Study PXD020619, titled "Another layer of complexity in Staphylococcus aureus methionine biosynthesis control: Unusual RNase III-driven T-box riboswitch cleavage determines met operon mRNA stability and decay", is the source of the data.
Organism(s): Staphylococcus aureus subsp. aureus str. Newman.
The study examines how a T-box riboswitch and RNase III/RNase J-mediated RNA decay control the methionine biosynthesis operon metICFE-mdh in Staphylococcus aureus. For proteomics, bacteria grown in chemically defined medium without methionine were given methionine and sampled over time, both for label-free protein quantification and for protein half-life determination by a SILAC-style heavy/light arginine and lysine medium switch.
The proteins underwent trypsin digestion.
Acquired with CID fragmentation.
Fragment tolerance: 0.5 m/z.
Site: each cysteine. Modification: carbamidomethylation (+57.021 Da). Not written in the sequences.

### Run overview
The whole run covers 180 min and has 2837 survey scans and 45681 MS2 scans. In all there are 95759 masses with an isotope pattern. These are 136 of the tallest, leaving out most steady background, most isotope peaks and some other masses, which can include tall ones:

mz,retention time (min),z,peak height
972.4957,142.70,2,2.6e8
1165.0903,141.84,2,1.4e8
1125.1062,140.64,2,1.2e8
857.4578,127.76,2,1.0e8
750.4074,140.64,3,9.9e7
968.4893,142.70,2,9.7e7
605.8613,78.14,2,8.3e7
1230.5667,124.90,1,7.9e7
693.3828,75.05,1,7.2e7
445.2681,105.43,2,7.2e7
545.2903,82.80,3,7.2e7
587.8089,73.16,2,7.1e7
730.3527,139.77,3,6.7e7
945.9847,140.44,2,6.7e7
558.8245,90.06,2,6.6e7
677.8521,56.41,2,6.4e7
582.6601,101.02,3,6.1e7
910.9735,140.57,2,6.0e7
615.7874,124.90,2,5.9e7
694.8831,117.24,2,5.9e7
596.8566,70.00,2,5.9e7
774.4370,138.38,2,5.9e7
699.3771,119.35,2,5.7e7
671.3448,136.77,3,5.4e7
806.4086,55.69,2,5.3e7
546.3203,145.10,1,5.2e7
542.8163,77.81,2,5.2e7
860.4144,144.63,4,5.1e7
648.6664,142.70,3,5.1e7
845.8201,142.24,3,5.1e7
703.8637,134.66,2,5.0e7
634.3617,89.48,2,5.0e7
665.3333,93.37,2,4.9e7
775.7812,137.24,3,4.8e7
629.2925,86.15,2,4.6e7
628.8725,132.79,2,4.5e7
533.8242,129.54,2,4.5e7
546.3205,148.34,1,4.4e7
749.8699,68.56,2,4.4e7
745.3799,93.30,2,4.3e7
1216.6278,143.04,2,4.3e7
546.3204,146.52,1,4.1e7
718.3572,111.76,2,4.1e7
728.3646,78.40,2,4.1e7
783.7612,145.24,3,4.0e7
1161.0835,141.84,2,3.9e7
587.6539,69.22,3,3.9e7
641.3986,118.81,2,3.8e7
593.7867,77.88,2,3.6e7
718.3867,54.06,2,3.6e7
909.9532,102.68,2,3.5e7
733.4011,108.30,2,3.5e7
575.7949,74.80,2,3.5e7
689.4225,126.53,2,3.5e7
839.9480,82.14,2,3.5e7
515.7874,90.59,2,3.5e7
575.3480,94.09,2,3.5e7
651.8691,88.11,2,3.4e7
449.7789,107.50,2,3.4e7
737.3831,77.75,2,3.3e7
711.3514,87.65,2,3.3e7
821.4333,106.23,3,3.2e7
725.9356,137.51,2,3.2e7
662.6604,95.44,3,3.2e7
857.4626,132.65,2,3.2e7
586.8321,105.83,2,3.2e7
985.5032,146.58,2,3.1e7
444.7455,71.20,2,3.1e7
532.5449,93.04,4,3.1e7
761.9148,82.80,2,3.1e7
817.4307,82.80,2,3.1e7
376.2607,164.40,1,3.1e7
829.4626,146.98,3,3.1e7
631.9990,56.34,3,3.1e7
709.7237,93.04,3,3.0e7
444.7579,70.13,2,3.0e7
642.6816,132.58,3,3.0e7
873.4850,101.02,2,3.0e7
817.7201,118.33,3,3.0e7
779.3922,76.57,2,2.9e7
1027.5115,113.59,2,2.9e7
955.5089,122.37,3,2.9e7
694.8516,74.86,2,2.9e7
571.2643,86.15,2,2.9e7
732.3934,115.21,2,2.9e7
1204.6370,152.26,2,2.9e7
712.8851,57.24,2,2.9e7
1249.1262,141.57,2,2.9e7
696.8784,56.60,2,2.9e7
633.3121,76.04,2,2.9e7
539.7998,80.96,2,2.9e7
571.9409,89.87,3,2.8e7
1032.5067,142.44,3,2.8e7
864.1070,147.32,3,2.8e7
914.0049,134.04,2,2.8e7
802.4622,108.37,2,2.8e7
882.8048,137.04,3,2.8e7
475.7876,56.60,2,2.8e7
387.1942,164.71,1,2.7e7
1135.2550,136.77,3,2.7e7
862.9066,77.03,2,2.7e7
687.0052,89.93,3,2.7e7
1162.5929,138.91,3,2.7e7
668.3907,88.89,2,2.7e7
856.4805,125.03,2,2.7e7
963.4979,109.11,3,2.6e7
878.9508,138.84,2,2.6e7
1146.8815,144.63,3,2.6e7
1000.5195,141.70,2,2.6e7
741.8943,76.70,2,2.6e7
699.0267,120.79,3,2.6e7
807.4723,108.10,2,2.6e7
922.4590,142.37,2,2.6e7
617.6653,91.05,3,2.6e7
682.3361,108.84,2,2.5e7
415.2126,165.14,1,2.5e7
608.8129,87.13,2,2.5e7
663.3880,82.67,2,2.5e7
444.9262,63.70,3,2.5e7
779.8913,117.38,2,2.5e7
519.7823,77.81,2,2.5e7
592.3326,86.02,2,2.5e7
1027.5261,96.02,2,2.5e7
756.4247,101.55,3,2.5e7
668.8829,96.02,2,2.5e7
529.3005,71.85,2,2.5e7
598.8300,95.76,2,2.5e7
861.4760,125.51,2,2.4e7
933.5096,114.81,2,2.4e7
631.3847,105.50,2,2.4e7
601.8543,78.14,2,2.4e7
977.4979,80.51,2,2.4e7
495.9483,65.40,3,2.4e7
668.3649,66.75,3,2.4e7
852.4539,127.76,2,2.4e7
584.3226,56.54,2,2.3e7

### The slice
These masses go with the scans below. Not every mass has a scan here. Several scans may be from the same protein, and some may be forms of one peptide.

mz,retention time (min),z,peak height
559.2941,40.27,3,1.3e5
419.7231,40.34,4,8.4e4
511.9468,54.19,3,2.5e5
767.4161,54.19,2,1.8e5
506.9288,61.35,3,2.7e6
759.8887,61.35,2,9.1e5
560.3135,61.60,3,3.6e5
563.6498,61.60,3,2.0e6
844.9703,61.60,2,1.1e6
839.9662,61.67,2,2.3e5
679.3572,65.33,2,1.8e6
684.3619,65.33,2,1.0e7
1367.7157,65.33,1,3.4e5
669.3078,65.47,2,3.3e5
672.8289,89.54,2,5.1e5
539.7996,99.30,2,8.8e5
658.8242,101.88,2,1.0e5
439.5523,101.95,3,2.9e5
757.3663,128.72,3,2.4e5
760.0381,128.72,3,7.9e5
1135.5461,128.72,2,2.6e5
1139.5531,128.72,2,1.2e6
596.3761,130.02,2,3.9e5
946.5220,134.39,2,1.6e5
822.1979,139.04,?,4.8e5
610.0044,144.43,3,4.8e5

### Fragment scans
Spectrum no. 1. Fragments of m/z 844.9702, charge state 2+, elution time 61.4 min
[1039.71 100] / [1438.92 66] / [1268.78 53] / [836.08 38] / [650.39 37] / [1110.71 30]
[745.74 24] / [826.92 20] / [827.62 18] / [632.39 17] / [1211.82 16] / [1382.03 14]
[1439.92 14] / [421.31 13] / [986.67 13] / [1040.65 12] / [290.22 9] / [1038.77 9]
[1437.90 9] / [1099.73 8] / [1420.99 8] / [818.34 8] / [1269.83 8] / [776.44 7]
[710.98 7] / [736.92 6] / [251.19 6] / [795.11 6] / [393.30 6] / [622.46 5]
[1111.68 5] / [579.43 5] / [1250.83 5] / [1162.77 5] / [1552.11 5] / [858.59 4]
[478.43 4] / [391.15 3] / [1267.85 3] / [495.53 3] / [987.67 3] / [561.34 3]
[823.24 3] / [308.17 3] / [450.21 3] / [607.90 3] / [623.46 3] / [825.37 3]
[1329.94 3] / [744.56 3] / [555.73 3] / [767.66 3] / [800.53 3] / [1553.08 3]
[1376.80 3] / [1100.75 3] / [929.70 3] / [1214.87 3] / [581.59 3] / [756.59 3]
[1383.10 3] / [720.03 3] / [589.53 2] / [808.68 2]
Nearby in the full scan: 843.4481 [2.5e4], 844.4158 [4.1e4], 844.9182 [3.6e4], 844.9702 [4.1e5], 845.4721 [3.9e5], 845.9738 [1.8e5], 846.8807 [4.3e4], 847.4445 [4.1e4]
Interpretation: HLGIGTAPVSTQTLQR[Label:13C(6)15N(4)] (0.99)
Source protein: Adenylosuccinate lyase (purB, Q99SX9)
Fragment assignments: [(756.59, "y(6)"), (1039.71, "y(9)"), (1110.71, "y(10)"), (1211.82, "y(11)"), (1268.78, "y(12)"), (1382.03, "y(13)"), (1438.92, "y(14)"), (720.03, "y(14)²⁺"), (1552.11, "y(15)"), (251.19, "b(2)"), (308.17, "b(3)"), (421.31, "b(4)"), (478.43, "b(5)"), (579.43, "b(6)"), (650.39, "b(7)"), (1162.77, "b(12)"), (1376.80, "b(14)"), (1250.83, "y(12)-H2O"), (290.22, "b(3)-H2O"), (561.34, "b(6)-H2O"), (632.39, "b(7)-H2O"), (393.30, "a(4)"), (622.46, "a(7)"), (836.08, "prec-H2O²⁺"), (1040.65, "y(9) isotope"), (1111.68, "y(10) isotope"), (1269.83, "y(12) isotope"), (1383.10, "y(13) isotope"), (1439.92, "y(14) isotope"), (1553.08, "y(15) isotope")]

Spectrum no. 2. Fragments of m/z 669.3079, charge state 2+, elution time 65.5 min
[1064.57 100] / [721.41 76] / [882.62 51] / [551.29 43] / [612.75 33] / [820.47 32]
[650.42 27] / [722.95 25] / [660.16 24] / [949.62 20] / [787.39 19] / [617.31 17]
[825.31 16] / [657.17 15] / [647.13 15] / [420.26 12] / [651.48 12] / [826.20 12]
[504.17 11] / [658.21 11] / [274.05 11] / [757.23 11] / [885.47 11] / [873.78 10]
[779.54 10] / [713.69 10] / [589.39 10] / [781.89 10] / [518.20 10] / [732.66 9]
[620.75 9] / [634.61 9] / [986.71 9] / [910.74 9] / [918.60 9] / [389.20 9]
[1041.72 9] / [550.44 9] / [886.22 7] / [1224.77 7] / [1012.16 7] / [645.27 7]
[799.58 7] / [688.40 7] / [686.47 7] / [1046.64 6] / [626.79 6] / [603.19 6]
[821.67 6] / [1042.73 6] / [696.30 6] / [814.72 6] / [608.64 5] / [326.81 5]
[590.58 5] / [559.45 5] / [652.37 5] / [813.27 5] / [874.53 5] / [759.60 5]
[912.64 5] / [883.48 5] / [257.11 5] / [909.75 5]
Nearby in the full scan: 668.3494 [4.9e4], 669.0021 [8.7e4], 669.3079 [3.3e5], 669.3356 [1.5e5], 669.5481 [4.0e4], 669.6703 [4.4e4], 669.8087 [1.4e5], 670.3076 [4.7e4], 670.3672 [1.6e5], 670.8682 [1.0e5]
Interpretation: ICDEVAVMESGK (0.99)
Source protein: ABC transporter ATP-binding protein (NWMN_0780, A0A0H3K7P8)
Fragment assignments: [(420.26, "y(4)"), (551.29, "y(5)"), (650.42, "y(6)"), (721.41, "y(7)"), (820.47, "y(8)"), (949.62, "y(9)"), (1064.57, "y(10)"), (612.75, "y(11)²⁺"), (274.05, "b(2)"), (389.20, "b(3)"), (518.20, "b(4)"), (617.31, "b(5)"), (688.40, "b(6)"), (787.39, "b(7)"), (918.60, "b(8)"), (1046.64, "y(10)-H2O"), (257.11, "b(2)-NH3"), (589.39, "a(5)"), (660.16, "prec-H2O²⁺"), (651.48, "y(6) isotope")]

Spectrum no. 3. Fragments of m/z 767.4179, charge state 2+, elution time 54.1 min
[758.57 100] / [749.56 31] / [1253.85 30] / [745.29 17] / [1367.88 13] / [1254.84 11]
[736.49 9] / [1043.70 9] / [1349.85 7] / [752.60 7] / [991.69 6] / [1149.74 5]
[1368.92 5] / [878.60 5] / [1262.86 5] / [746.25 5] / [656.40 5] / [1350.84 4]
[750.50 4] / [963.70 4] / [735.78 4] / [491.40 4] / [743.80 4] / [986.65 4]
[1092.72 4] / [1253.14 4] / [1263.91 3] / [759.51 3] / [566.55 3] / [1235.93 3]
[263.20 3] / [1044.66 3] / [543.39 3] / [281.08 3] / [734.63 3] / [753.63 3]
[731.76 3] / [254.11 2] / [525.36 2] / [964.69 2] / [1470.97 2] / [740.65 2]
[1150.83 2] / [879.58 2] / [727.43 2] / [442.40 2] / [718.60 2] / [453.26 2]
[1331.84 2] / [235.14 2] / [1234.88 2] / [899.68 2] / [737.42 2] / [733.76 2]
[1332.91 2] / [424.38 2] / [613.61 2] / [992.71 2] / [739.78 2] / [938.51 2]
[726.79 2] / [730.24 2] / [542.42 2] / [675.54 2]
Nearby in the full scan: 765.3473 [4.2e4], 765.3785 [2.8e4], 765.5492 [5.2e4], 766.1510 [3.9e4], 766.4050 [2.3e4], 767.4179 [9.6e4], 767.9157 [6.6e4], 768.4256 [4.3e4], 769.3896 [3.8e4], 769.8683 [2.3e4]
Interpretation: R[Label:13C(6)15N(4)]NPIGSENITGISR[Label:13C(6)15N(4)] (0.99)
Source protein: Adenylosuccinate lyase (purB, Q99SX9)
Fragment assignments: [(442.40, "y(4)"), (543.39, "y(5)"), (656.40, "y(6)"), (899.68, "y(8)"), (986.65, "y(9)"), (1043.70, "y(10)"), (1253.85, "y(12)"), (1367.88, "y(13)"), (491.40, "b(4)"), (878.60, "b(8)"), (991.69, "b(9)"), (1092.72, "b(10)"), (1149.74, "b(11)"), (1262.86, "b(12)"), (424.38, "y(4)-H2O"), (525.36, "y(5)-H2O"), (752.60, "y(7)-H2O"), (1235.93, "y(12)-H2O"), (263.20, "b(2)-H2O"), (1331.84, "b(13)-H2O"), (736.49, "a(7)"), (963.70, "a(9)"), (1234.88, "a(12)"), (758.57, "prec-H2O²⁺"), (879.58, "b(8) isotope"), (992.71, "b(9) isotope"), (1044.66, "y(10) isotope"), (1150.83, "b(11) isotope"), (1254.84, "y(12) isotope"), (1263.91, "b(12) isotope"), (1368.92, "y(13) isotope")]

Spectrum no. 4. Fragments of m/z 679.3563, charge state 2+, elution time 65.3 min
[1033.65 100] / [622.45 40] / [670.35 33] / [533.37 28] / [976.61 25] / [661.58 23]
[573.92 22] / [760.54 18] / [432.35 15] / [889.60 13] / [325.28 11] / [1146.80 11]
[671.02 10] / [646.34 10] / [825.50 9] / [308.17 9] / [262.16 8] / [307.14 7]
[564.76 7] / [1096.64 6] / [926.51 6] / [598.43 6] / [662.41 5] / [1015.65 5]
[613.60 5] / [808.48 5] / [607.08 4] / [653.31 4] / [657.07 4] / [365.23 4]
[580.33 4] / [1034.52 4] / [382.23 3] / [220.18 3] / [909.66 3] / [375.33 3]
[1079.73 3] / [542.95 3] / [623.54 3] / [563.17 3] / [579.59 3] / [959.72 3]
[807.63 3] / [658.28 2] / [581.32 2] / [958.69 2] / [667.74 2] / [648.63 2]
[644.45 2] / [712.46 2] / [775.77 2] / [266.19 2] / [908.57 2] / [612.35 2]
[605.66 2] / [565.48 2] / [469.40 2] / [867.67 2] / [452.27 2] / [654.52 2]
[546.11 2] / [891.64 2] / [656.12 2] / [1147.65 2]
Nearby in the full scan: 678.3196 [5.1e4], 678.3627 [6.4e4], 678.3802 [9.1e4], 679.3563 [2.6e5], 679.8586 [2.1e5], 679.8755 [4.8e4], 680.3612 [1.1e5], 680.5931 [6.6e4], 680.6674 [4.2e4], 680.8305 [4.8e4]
Interpretation: NPIGSENITGISR (0.99)
Source protein: Adenylosuccinate lyase (purB, Q99SX9)
Fragment assignments: [(262.16, "y(2)"), (375.33, "y(3)"), (432.35, "y(4)"), (533.37, "y(5)"), (646.34, "y(6)"), (760.54, "y(7)"), (889.60, "y(8)"), (976.61, "y(9)"), (1033.65, "y(10)"), (1146.80, "y(11)"), (573.92, "y(11)²⁺"), (622.45, "y(12)²⁺"), (325.28, "b(3)"), (382.23, "b(4)"), (469.40, "b(5)"), (598.43, "b(6)"), (712.46, "b(7)"), (825.50, "b(8)"), (926.51, "b(9)"), (1096.64, "b(11)"), (1015.65, "y(10)-H2O"), (308.17, "b(3)-NH3"), (365.23, "b(4)-NH3"), (452.27, "b(5)-NH3"), (580.33, "b(6)-H2O"), (807.63, "b(8)-H2O"), (808.48, "b(8)-NH3"), (908.57, "b(9)-H2O"), (670.35, "prec-H2O²⁺"), (1034.52, "y(10) isotope"), (1147.65, "y(11) isotope")]

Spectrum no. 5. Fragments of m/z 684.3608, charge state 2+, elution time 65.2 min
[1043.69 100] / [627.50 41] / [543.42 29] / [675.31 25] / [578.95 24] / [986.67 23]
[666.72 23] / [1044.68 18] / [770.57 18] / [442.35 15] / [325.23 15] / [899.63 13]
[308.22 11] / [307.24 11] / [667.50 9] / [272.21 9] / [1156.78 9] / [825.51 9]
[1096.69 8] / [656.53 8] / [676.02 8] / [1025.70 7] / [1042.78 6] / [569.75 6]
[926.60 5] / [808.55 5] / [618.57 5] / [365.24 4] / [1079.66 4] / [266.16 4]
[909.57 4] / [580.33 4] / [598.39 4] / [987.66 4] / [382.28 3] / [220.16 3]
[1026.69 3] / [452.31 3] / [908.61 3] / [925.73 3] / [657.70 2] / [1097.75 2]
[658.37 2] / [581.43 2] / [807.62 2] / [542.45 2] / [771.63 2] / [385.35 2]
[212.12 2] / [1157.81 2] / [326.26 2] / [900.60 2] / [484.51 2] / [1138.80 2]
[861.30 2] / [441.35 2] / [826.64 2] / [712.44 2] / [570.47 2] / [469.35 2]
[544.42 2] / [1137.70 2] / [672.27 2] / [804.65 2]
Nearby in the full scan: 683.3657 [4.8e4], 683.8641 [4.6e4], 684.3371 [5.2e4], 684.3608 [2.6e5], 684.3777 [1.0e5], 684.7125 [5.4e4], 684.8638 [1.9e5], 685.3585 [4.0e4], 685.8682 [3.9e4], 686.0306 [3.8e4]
Compared with scan 4, the neutral mass is about 10.01 Da heavier. Recurring here: scan 4's b(3), b(4), b(5), b(6), b(7), b(8), b(9) and b(11). Moved by the same mass: scan 4's y(2) to 272.21, y(3) to 385.35, y(4) to 442.35, y(5) to 543.42, y(6) to 656.53.
Interpretation: NPIGSENITGISR[Label:13C(6)15N(4)] (0.99)
Source protein: Adenylosuccinate lyase (purB, Q99SX9)
Fragment assignments: [(272.21, "y(2)"), (385.35, "y(3)"), (442.35, "y(4)"), (543.42, "y(5)"), (656.53, "y(6)"), (770.57, "y(7)"), (899.63, "y(8)"), (986.67, "y(9)"), (1043.69, "y(10)"), (1156.78, "y(11)"), (578.95, "y(11)²⁺"), (627.50, "y(12)²⁺"), (212.12, "b(2)"), (325.23, "b(3)"), (382.28, "b(4)"), (469.35, "b(5)"), (598.39, "b(6)"), (712.44, "b(7)"), (825.51, "b(8)"), (926.60, "b(9)"), (1096.69, "b(11)"), (1025.70, "y(10)-H2O"), (307.24, "b(3)-H2O"), (308.22, "b(3)-NH3"), (365.24, "b(4)-NH3"), (452.31, "b(5)-NH3"), (580.33, "b(6)-H2O"), (807.62, "b(8)-H2O"), (808.55, "b(8)-NH3"), (908.61, "b(9)-H2O"), (909.57, "b(9)-NH3"), (1079.66, "b(11)-NH3"), (675.31, "prec-H2O²⁺"), (544.42, "y(5) isotope"), (657.70, "y(6) isotope"), (771.63, "y(7) isotope"), (826.64, "b(8) isotope"), (900.60, "y(8) isotope"), (987.66, "y(9) isotope"), (1044.68, "y(10) isotope"), (1097.75, "b(11) isotope"), (1157.81, "y(11) isotope")]

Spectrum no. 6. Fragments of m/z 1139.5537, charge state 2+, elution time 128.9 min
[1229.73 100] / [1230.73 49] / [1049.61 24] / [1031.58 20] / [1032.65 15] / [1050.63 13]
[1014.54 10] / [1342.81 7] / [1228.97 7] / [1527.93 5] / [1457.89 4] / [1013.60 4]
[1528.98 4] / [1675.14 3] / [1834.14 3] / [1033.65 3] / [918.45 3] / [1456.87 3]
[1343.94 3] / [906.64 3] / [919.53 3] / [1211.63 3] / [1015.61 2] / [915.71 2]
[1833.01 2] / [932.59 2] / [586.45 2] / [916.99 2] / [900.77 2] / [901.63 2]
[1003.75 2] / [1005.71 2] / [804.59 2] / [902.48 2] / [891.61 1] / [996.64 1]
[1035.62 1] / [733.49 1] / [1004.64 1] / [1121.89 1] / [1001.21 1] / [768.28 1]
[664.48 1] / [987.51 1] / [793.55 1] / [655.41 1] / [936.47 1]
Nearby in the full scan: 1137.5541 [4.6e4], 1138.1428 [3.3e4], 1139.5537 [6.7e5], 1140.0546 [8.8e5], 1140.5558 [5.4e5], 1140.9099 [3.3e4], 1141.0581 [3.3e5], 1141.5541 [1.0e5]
Interpretation: MSGAVGTFANIPPEIESYVCK[Label:13C(6)15N(2)] (0.99)
Source protein: Adenylosuccinate lyase (purB, Q99SX9)
Fragment assignments: [(664.48, "y(5)"), (906.64, "y(7)"), (1035.62, "y(8)"), (1229.73, "y(10)"), (1342.81, "y(11)"), (1456.87, "y(12)"), (1527.93, "y(13)"), (1675.14, "y(14)"), (1049.61, "b(11)"), (1211.63, "y(10)-H2O"), (733.49, "b(8)-H2O"), (918.45, "b(10)-H2O"), (1031.58, "b(11)-H2O"), (1457.89, "a(15)"), (1050.63, "b(11) isotope"), (1230.73, "y(10) isotope"), (1343.94, "y(11) isotope"), (1528.98, "y(13) isotope")]

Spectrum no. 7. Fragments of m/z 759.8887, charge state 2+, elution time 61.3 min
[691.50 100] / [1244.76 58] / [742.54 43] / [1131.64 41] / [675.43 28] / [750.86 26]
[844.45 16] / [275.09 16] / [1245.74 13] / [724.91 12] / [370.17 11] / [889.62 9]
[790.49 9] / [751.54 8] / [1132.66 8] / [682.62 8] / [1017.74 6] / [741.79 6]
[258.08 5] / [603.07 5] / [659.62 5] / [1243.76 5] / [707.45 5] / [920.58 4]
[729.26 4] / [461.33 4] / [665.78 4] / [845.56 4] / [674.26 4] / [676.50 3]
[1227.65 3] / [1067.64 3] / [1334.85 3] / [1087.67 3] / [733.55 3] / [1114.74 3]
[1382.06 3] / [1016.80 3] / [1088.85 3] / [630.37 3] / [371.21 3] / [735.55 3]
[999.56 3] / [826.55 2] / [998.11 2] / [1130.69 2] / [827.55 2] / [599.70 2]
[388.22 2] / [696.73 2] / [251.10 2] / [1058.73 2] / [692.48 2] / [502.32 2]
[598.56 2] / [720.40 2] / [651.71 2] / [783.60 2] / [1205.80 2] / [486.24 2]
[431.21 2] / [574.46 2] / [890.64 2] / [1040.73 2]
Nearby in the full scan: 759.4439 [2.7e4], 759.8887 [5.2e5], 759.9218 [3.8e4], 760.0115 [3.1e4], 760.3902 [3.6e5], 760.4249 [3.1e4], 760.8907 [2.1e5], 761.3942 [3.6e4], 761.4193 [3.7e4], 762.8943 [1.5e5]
Interpretation: HHLNQVDTIFER[Label:13C(6)15N(4)] (0.99)
Source protein: Adenylosuccinate lyase (purB, Q99SX9)
Fragment assignments: [(461.33, "y(3)"), (574.46, "y(4)"), (675.43, "y(5)"), (790.49, "y(6)"), (889.62, "y(7)"), (1017.74, "y(8)"), (1131.64, "y(9)"), (1244.76, "y(10)"), (691.50, "y(11)²⁺"), (275.09, "b(2)"), (388.22, "b(3)"), (502.32, "b(4)"), (630.37, "b(5)"), (844.45, "b(7)"), (1334.85, "b(11)"), (999.56, "y(8)-H2O"), (1227.65, "y(10)-NH3"), (370.17, "b(3)-H2O"), (826.55, "b(7)-H2O"), (750.86, "prec-H2O²⁺"), (676.50, "y(5) isotope"), (845.56, "b(7) isotope"), (890.64, "y(7) isotope"), (1132.66, "y(9) isotope"), (1245.74, "y(10) isotope")]

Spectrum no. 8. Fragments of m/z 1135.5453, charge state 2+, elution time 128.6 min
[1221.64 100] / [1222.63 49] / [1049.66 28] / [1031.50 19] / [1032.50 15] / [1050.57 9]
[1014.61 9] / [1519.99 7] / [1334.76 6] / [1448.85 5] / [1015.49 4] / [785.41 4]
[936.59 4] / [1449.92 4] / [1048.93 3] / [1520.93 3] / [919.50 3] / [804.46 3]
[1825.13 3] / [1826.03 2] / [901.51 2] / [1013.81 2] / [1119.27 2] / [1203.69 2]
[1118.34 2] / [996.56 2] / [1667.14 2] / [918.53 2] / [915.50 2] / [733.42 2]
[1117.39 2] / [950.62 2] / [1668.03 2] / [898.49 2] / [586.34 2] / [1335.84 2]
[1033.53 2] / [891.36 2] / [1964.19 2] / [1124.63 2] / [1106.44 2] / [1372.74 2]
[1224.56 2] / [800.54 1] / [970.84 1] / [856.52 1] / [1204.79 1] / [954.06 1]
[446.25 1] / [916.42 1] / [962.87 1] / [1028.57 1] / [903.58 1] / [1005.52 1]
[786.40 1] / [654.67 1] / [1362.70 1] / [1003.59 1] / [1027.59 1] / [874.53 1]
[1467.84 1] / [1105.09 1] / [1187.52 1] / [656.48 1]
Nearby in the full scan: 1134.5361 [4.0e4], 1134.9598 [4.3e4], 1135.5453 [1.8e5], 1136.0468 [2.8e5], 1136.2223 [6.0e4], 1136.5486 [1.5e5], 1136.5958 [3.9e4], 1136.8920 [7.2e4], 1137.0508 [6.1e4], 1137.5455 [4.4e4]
Against scan 6, the neutral mass is about 8.02 Da lighter. Recurring here: scan 6's b(11). Moved by the same mass: scan 6's y(10) to 1221.64, y(11) to 1334.76, y(12) to 1448.85, y(13) to 1519.99, y(14) to 1667.14.
Interpretation: MSGAVGTFANIPPEIESYVCK (0.99)
Source protein: Adenylosuccinate lyase (purB, Q99SX9)
Fragment assignments: [(785.41, "y(6)"), (1221.64, "y(10)"), (1334.76, "y(11)"), (1448.85, "y(12)"), (1519.99, "y(13)"), (1667.14, "y(14)"), (1825.13, "y(16)"), (936.59, "b(10)"), (1049.66, "b(11)"), (1203.69, "y(10)-H2O"), (804.46, "b(9)-H2O"), (919.50, "b(10)-NH3"), (1031.50, "b(11)-H2O"), (786.40, "y(6) isotope"), (1032.50, "b(11)-H2O isotope"), (1050.57, "b(11) isotope"), (1204.79, "y(10)-H2O isotope"), (1222.63, "y(10) isotope"), (1335.84, "y(11) isotope"), (1449.92, "y(12) isotope"), (1520.93, "y(13) isotope"), (1668.03, "y(14) isotope"), (1826.03, "y(16) isotope")]

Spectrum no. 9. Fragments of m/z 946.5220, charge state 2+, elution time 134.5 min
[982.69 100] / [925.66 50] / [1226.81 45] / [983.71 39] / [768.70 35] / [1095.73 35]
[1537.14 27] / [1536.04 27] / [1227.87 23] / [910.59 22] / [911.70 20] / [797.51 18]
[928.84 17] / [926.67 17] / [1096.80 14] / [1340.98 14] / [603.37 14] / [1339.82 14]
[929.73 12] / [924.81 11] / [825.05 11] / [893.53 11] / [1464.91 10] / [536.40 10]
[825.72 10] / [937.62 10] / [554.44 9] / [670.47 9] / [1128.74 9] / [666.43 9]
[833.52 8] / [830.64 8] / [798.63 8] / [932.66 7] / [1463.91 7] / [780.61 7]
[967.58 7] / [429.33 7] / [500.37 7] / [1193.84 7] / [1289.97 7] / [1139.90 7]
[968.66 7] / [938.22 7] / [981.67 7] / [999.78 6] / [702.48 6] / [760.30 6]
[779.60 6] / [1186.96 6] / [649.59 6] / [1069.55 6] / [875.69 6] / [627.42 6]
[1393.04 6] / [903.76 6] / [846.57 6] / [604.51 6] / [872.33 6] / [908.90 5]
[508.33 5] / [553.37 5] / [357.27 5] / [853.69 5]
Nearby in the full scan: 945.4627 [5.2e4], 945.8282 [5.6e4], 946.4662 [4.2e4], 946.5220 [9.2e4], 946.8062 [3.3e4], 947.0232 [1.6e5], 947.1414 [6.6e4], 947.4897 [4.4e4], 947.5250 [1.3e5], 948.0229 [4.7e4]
Interpretation: QDIPVIMIGPGTGIAPFR[Label:13C(6)15N(4)] (0.99)
Source protein: assimilatory sulfite reductase (NADPH) (NWMN_2518, A0A0H3KFA9)
Fragment assignments: [(429.33, "y(3)"), (500.37, "y(4)"), (670.47, "y(6)"), (925.66, "y(9)"), (982.69, "y(10)"), (1095.73, "y(11)"), (1226.81, "y(12)"), (1339.82, "y(13)"), (1536.04, "y(15)"), (768.70, "y(15)²⁺"), (825.05, "y(16)²⁺"), (357.27, "b(3)"), (553.37, "b(5)"), (666.43, "b(6)"), (797.51, "b(7)"), (910.59, "b(8)"), (967.58, "b(9)"), (1463.91, "b(15)"), (536.40, "b(5)-NH3"), (649.59, "b(6)-NH3"), (779.60, "b(7)-H2O"), (780.61, "b(7)-NH3"), (893.53, "b(8)-NH3"), (937.62, "prec-H2O²⁺"), (798.63, "b(7) isotope"), (926.67, "y(9) isotope"), (983.71, "y(10) isotope"), (1096.80, "y(11) isotope"), (1227.87, "y(12) isotope"), (1340.98, "y(13) isotope"), (1537.14, "y(15) isotope")]

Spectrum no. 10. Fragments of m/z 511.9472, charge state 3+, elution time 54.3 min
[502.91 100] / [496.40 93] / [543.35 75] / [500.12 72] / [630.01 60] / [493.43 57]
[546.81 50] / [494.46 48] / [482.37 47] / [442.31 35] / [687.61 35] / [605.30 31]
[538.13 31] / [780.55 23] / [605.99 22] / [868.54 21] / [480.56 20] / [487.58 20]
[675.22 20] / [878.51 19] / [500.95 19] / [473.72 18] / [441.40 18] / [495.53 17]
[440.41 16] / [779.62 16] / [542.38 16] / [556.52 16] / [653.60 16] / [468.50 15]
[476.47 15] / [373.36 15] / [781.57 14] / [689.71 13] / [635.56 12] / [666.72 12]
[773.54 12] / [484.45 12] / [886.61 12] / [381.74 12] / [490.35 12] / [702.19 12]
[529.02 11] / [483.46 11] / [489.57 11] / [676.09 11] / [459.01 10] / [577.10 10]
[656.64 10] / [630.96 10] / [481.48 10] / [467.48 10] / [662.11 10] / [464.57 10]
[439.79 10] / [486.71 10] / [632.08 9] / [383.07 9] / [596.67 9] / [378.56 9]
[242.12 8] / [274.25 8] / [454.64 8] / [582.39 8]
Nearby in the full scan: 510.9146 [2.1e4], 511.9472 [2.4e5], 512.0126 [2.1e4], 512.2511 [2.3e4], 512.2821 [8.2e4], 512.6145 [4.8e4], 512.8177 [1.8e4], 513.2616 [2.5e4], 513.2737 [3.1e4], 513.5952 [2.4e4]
Same neutral mass as scan 3, at another charge and at about the same time. Shared peaks include that scan's b(8), y(4) and y(5).
Interpretation: R[Label:13C(6)15N(4)]NPIGSENITGISR[Label:13C(6)15N(4)] (0.99)
Source protein: Adenylosuccinate lyase (purB, Q99SX9)
Fragment assignments: [(442.31, "y(4)"), (543.35, "y(5)"), (383.07, "b(7)²⁺"), (878.51, "b(8)"), (439.79, "b(8)²⁺"), (496.40, "b(9)²⁺"), (546.81, "b(10)²⁺")]

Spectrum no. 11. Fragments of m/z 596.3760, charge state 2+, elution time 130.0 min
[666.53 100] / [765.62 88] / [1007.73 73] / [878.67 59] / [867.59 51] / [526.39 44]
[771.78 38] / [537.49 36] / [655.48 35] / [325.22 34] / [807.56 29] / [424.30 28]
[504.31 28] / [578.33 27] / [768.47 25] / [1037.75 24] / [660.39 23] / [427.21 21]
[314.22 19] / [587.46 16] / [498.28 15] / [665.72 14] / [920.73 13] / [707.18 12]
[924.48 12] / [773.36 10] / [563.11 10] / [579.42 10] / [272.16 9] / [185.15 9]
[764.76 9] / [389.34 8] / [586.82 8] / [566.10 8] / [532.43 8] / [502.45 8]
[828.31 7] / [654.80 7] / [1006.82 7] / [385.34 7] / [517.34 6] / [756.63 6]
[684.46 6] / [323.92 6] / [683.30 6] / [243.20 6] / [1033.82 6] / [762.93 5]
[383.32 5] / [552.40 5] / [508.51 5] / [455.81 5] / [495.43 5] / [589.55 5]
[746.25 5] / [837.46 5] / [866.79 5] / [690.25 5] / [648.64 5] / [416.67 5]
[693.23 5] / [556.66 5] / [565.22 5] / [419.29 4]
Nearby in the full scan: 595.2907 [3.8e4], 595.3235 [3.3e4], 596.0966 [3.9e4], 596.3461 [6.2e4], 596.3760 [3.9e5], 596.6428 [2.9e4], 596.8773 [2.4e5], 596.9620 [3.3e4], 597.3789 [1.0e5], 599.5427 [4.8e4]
Interpretation: ALELVELVGLK[Label:13C(6)15N(2)] (0.99)
Source protein: ABC transporter ATP-binding protein (NWMN_0780, A0A0H3K7P8)
Fragment assignments: [(325.22, "y(3)"), (424.30, "y(4)"), (537.49, "y(5)"), (666.53, "y(6)"), (765.62, "y(7)"), (383.32, "y(7)²⁺"), (878.67, "y(8)"), (1007.73, "y(9)"), (504.31, "y(9)²⁺"), (185.15, "b(2)"), (314.22, "b(3)"), (427.21, "b(4)"), (526.39, "b(5)"), (655.48, "b(6)"), (768.47, "b(7)"), (867.59, "b(8)"), (924.48, "b(9)"), (1037.75, "b(10)"), (508.51, "b(5)-H2O"), (587.46, "prec-H2O²⁺")]

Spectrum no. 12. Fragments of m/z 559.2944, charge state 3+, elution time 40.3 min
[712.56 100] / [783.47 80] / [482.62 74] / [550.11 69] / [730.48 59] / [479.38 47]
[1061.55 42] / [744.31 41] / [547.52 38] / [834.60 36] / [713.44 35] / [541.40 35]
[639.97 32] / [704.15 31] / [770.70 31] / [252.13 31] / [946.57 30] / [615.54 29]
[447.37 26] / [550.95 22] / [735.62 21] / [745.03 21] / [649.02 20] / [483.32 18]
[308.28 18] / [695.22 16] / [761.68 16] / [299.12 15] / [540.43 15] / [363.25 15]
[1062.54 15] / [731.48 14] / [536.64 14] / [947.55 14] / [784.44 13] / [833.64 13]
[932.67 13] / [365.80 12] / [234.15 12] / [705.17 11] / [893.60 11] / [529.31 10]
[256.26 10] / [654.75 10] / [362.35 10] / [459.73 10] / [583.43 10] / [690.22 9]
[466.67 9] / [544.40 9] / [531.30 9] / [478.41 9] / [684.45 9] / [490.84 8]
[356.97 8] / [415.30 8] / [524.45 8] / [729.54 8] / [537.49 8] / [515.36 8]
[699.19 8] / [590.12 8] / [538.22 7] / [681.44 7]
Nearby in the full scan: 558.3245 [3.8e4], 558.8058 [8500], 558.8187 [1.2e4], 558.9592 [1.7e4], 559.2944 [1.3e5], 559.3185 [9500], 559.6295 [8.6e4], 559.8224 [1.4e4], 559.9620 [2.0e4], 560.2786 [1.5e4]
Interpretation: GMVR[Label:13C(6)15N(4)]EEAYDK[Label:13C(6)15N(2)]VQPK[Label:13C(6)15N(2)] (0.99)
Source protein: Adenylosuccinate lyase (purB, Q99SX9)
Fragment assignments: [(252.13, "y(2)"), (479.38, "y(4)"), (615.54, "y(5)"), (308.28, "y(5)²⁺"), (730.48, "y(6)"), (893.60, "y(7)"), (447.37, "y(7)²⁺"), (482.62, "y(8)²⁺"), (547.52, "y(9)²⁺"), (695.22, "y(11)²⁺"), (744.31, "y(12)²⁺"), (583.43, "b(5)"), (356.97, "b(6)²⁺"), (783.47, "b(7)"), (1061.55, "b(9)"), (531.30, "b(9)²⁺"), (649.02, "b(11)²⁺"), (761.68, "b(13)²⁺"), (362.35, "y(3)-H2O"), (363.25, "y(3)-NH3"), (735.62, "y(12)-H2O²⁺"), (639.97, "b(11)-H2O²⁺"), (704.15, "b(12)-H2O²⁺"), (684.45, "a(6)"), (712.56, "b(6) or y(6)-H2O"), (946.57, "b(8) or y(8)-H2O"), (731.48, "y(6) isotope"), (784.44, "b(7) isotope"), (1062.54, "b(9) isotope")]

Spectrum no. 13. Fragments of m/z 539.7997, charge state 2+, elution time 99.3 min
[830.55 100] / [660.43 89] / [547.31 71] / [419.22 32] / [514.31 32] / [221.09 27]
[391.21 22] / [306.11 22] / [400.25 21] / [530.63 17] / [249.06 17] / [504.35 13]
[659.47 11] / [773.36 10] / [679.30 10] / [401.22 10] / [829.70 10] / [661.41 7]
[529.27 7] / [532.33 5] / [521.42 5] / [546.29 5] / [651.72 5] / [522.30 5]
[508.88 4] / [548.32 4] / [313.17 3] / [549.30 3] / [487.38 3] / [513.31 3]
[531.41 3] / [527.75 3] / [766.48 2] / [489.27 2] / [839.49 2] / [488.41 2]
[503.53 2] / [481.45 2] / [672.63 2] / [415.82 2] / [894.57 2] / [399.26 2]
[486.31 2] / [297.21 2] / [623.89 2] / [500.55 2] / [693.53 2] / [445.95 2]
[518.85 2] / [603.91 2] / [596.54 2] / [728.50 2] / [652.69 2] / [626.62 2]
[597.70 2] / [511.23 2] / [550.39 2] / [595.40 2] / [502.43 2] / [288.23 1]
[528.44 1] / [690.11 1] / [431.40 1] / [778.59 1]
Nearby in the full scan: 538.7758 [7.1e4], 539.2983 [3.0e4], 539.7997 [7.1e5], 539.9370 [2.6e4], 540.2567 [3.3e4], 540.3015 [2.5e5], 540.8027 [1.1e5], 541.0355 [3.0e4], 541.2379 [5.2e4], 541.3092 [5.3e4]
Interpretation: TFGLIFSQR[Label:13C(6)15N(4)] (0.99)
Source protein: Adenylosuccinate lyase (purB, Q99SX9)
Fragment assignments: [(313.17, "y(2)"), (400.25, "y(3)"), (547.31, "y(4)"), (660.43, "y(5)"), (773.36, "y(6)"), (830.55, "y(7)"), (415.82, "y(7)²⁺"), (489.27, "y(8)²⁺"), (249.06, "b(2)"), (306.11, "b(3)"), (419.22, "b(4)"), (532.33, "b(5)"), (679.30, "b(6)"), (766.48, "b(7)"), (894.57, "b(8)"), (529.27, "y(4)-H2O"), (514.31, "b(5)-H2O"), (221.09, "a(2)"), (391.21, "a(4)"), (504.35, "a(5)"), (530.63, "prec-H2O²⁺"), (548.32, "y(4) isotope")]

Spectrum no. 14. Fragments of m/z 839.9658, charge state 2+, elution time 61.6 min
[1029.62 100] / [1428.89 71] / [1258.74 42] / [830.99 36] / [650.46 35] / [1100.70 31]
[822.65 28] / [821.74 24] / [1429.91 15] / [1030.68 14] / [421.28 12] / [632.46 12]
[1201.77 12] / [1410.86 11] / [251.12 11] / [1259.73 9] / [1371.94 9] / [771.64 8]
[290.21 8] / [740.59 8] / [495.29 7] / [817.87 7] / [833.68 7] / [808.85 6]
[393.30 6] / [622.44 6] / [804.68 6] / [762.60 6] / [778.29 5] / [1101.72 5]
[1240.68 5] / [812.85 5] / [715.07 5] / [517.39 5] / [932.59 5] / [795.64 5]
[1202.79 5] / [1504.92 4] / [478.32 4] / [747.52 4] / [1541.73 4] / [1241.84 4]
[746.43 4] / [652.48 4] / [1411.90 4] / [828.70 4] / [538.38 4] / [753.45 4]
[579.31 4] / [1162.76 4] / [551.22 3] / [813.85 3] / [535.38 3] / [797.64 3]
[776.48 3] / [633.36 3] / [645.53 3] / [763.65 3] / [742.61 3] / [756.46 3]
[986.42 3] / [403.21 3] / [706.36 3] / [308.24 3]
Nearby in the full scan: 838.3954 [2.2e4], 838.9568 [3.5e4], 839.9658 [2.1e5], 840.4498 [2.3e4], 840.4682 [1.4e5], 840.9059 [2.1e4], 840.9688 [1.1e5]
Relative to scan 1, the neutral mass is about 10.01 Da lighter. Shared peaks include that scan's b(2), b(3), b(4), b(5), b(6), b(7) and b(12). Shifted by that mass: that scan's y(6) to 746.43, y(9) to 1029.62, y(10) to 1100.70, y(11) to 1201.77, y(12) to 1258.74.
Interpretation: HLGIGTAPVSTQTLQR (0.99)
Source protein: Adenylosuccinate lyase (purB, Q99SX9)
Fragment assignments: [(517.39, "y(4)"), (645.53, "y(5)"), (746.43, "y(6)"), (932.59, "y(8)"), (1029.62, "y(9)"), (1100.70, "y(10)"), (1201.77, "y(11)"), (1258.74, "y(12)"), (1371.94, "y(13)"), (1428.89, "y(14)"), (715.07, "y(14)²⁺"), (771.64, "y(15)²⁺"), (251.12, "b(2)"), (308.24, "b(3)"), (421.28, "b(4)"), (478.32, "b(5)"), (579.31, "b(6)"), (650.46, "b(7)"), (747.52, "b(8)"), (1162.76, "b(12)"), (1504.92, "b(15)"), (1240.68, "y(12)-H2O"), (1410.86, "y(14)-H2O"), (290.21, "b(3)-H2O"), (632.46, "b(7)-H2O"), (828.70, "b(9)-H2O"), (393.30, "a(4)"), (622.44, "a(7)"), (830.99, "prec-H2O²⁺"), (633.36, "b(7)-H2O isotope"), (1030.68, "y(9) isotope"), (1101.72, "y(10) isotope"), (1202.79, "y(11) isotope"), (1241.84, "y(12)-H2O isotope"), (1259.73, "y(12) isotope"), (1429.91, "y(14) isotope")]

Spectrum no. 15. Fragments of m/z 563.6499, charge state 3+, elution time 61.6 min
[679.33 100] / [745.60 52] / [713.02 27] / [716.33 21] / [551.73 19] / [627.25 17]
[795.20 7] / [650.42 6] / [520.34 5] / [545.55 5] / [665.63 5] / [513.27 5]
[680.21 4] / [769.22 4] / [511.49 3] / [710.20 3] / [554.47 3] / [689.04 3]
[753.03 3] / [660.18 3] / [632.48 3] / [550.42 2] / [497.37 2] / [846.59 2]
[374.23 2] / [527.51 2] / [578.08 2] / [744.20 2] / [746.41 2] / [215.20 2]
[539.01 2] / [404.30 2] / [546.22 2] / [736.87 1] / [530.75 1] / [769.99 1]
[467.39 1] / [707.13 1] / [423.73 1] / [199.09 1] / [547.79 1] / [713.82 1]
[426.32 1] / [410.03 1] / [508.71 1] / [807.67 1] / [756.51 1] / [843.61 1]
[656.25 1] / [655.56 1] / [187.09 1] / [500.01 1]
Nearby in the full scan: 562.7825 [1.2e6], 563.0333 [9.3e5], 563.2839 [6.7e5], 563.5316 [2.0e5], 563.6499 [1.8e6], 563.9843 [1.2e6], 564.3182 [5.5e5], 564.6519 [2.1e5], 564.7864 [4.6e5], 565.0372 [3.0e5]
Interpretation: HLGIGTAPVSTQTLQR[Label:13C(6)15N(4)] (0.90)
Source protein: Adenylosuccinate lyase (purB, Q99SX9)
Fragment assignments: [(527.51, "y(4)"), (520.34, "y(9)²⁺"), (650.42, "b(7)"), (374.23, "b(8)²⁺"), (846.59, "b(9)"), (689.04, "b(14)²⁺"), (753.03, "b(15)²⁺")]

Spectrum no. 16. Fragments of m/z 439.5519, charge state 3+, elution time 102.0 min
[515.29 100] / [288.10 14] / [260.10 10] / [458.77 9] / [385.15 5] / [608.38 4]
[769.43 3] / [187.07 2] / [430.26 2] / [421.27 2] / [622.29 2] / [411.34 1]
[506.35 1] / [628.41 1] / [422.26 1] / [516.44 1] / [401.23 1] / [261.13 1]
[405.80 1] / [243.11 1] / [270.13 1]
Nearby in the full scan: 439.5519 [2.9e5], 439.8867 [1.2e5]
Interpretation: TWLFFGDQHR[Label:13C(6)15N(4)] (0.99)
Source protein: assimilatory sulfite reductase (NADPH) (NWMN_2518, A0A0H3KFA9)
Fragment assignments: [(769.43, "y(6)"), (385.15, "y(6)²⁺"), (458.77, "y(7)²⁺"), (515.29, "y(8)²⁺"), (608.38, "y(9)²⁺"), (288.10, "b(2)"), (260.10, "a(2)")]

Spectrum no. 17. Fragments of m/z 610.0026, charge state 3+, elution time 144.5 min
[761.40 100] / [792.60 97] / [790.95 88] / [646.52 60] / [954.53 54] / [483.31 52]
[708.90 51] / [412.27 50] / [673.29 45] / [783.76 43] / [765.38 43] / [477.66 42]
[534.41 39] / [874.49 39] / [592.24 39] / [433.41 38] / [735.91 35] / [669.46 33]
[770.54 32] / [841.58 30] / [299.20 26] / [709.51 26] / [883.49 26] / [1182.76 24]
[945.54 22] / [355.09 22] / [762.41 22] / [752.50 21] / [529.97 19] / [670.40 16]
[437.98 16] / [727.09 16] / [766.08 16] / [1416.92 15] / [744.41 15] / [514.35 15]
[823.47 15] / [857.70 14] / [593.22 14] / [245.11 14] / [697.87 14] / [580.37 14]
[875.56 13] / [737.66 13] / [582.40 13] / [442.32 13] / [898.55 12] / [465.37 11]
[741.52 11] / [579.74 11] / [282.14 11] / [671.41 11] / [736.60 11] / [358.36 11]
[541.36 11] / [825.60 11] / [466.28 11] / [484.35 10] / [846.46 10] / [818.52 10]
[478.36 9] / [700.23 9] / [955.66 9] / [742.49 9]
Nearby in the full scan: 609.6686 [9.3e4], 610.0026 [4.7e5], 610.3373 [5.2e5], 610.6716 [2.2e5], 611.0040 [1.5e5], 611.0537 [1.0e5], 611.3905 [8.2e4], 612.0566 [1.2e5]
Interpretation: IMLPDVTIALDYALNR[Label:13C(6)15N(4)] (0.99)
Source protein: Adenylosuccinate lyase (purB, Q99SX9)
Fragment assignments: [(299.20, "y(2)"), (412.27, "y(3)"), (483.31, "y(4)"), (646.52, "y(5)"), (761.40, "y(6)"), (874.49, "y(7)"), (437.98, "y(7)²⁺"), (945.54, "y(8)"), (529.97, "y(9)²⁺"), (580.37, "y(10)²⁺"), (735.91, "y(13)²⁺"), (792.60, "y(14)²⁺"), (245.11, "b(2)"), (358.36, "b(3)"), (669.46, "b(6)"), (770.54, "b(7)"), (883.49, "b(8)"), (442.32, "b(8)²⁺"), (954.53, "b(9)"), (477.66, "b(9)²⁺"), (534.41, "b(10)²⁺"), (1182.76, "b(11)"), (592.24, "b(11)²⁺"), (673.29, "b(12)²⁺"), (1416.92, "b(13)"), (708.90, "b(13)²⁺"), (765.38, "b(14)²⁺"), (282.14, "y(2)-NH3"), (744.41, "y(6)-NH3"), (727.09, "y(13)-H2O²⁺"), (752.50, "b(7)-H2O"), (433.41, "b(8)-H2O²⁺"), (484.35, "y(4) isotope"), (670.40, "b(6) isotope"), (762.41, "y(6) isotope"), (875.56, "y(7) isotope"), (955.66, "b(9) isotope")]

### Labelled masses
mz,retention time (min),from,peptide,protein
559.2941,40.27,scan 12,GMVR[Label:13C(6)15N(4)]EEAYDK[Label:13C(6)15N(2)]VQPK[Label:13C(6)15N(2)],purB
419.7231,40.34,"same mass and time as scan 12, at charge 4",GMVR[Label:13C(6)15N(4)]EEAYDK[Label:13C(6)15N(2)]VQPK[Label:13C(6)15N(2)],purB
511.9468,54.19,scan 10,R[Label:13C(6)15N(4)]NPIGSENITGISR[Label:13C(6)15N(4)],purB
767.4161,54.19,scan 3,R[Label:13C(6)15N(4)]NPIGSENITGISR[Label:13C(6)15N(4)],purB
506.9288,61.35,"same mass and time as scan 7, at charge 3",HHLNQVDTIFER[Label:13C(6)15N(4)],purB
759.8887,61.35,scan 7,HHLNQVDTIFER[Label:13C(6)15N(4)],purB
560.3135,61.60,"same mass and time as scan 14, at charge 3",HLGIGTAPVSTQTLQR,purB
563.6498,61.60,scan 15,HLGIGTAPVSTQTLQR[Label:13C(6)15N(4)],purB
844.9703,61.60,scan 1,HLGIGTAPVSTQTLQR[Label:13C(6)15N(4)],purB
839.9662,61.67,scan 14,HLGIGTAPVSTQTLQR,purB
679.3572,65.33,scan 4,NPIGSENITGISR,purB
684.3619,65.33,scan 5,NPIGSENITGISR[Label:13C(6)15N(4)],purB
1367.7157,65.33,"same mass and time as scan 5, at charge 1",NPIGSENITGISR[Label:13C(6)15N(4)],purB
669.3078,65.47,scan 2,ICDEVAVMESGK,ABC transporter ATP-binding protein (A0A0H3K7P8)
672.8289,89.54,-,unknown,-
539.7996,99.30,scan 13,TFGLIFSQR[Label:13C(6)15N(4)],purB
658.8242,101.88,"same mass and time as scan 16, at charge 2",TWLFFGDQHR[Label:13C(6)15N(4)],assimilatory sulfite reductase (NADPH) (A0A0H3KFA9)
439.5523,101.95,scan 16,TWLFFGDQHR[Label:13C(6)15N(4)],assimilatory sulfite reductase (NADPH) (A0A0H3KFA9)
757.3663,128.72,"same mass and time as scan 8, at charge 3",MSGAVGTFANIPPEIESYVCK,purB
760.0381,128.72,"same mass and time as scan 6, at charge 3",MSGAVGTFANIPPEIESYVCK[Label:13C(6)15N(2)],purB
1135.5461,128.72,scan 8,MSGAVGTFANIPPEIESYVCK,purB
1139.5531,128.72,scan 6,MSGAVGTFANIPPEIESYVCK[Label:13C(6)15N(2)],purB
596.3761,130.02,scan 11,ALELVELVGLK[Label:13C(6)15N(2)],ABC transporter ATP-binding protein (A0A0H3K7P8)
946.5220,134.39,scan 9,QDIPVIMIGPGTGIAPFR[Label:13C(6)15N(4)],assimilatory sulfite reductase (NADPH) (A0A0H3KFA9)
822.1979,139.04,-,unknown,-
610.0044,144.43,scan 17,IMLPDVTIALDYALNR[Label:13C(6)15N(4)],purB

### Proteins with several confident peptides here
- Scans 1, 3, 4, 5, 6, 7, 8, 10, 12, 13, 14, 15 and 17: 8 peptides of Adenylosuccinate lyase (purB, Q99SX9). These scans cover residues 180-216, 269-282, 311-326, 348-356, 365-378 and 416-427 of its 431 residues.
- Scans 2 and 11: 2 peptides of ABC transporter ATP-binding protein (NWMN_0780, A0A0H3K7P8). These scans cover residues 121-131 and 207-218 of its 341 residues.
- Scans 9 and 16: 2 peptides of assimilatory sulfite reductase (NADPH) (NWMN_2518, A0A0H3KFA9). These scans cover residues 478-495 and 510-519 of its 626 residues.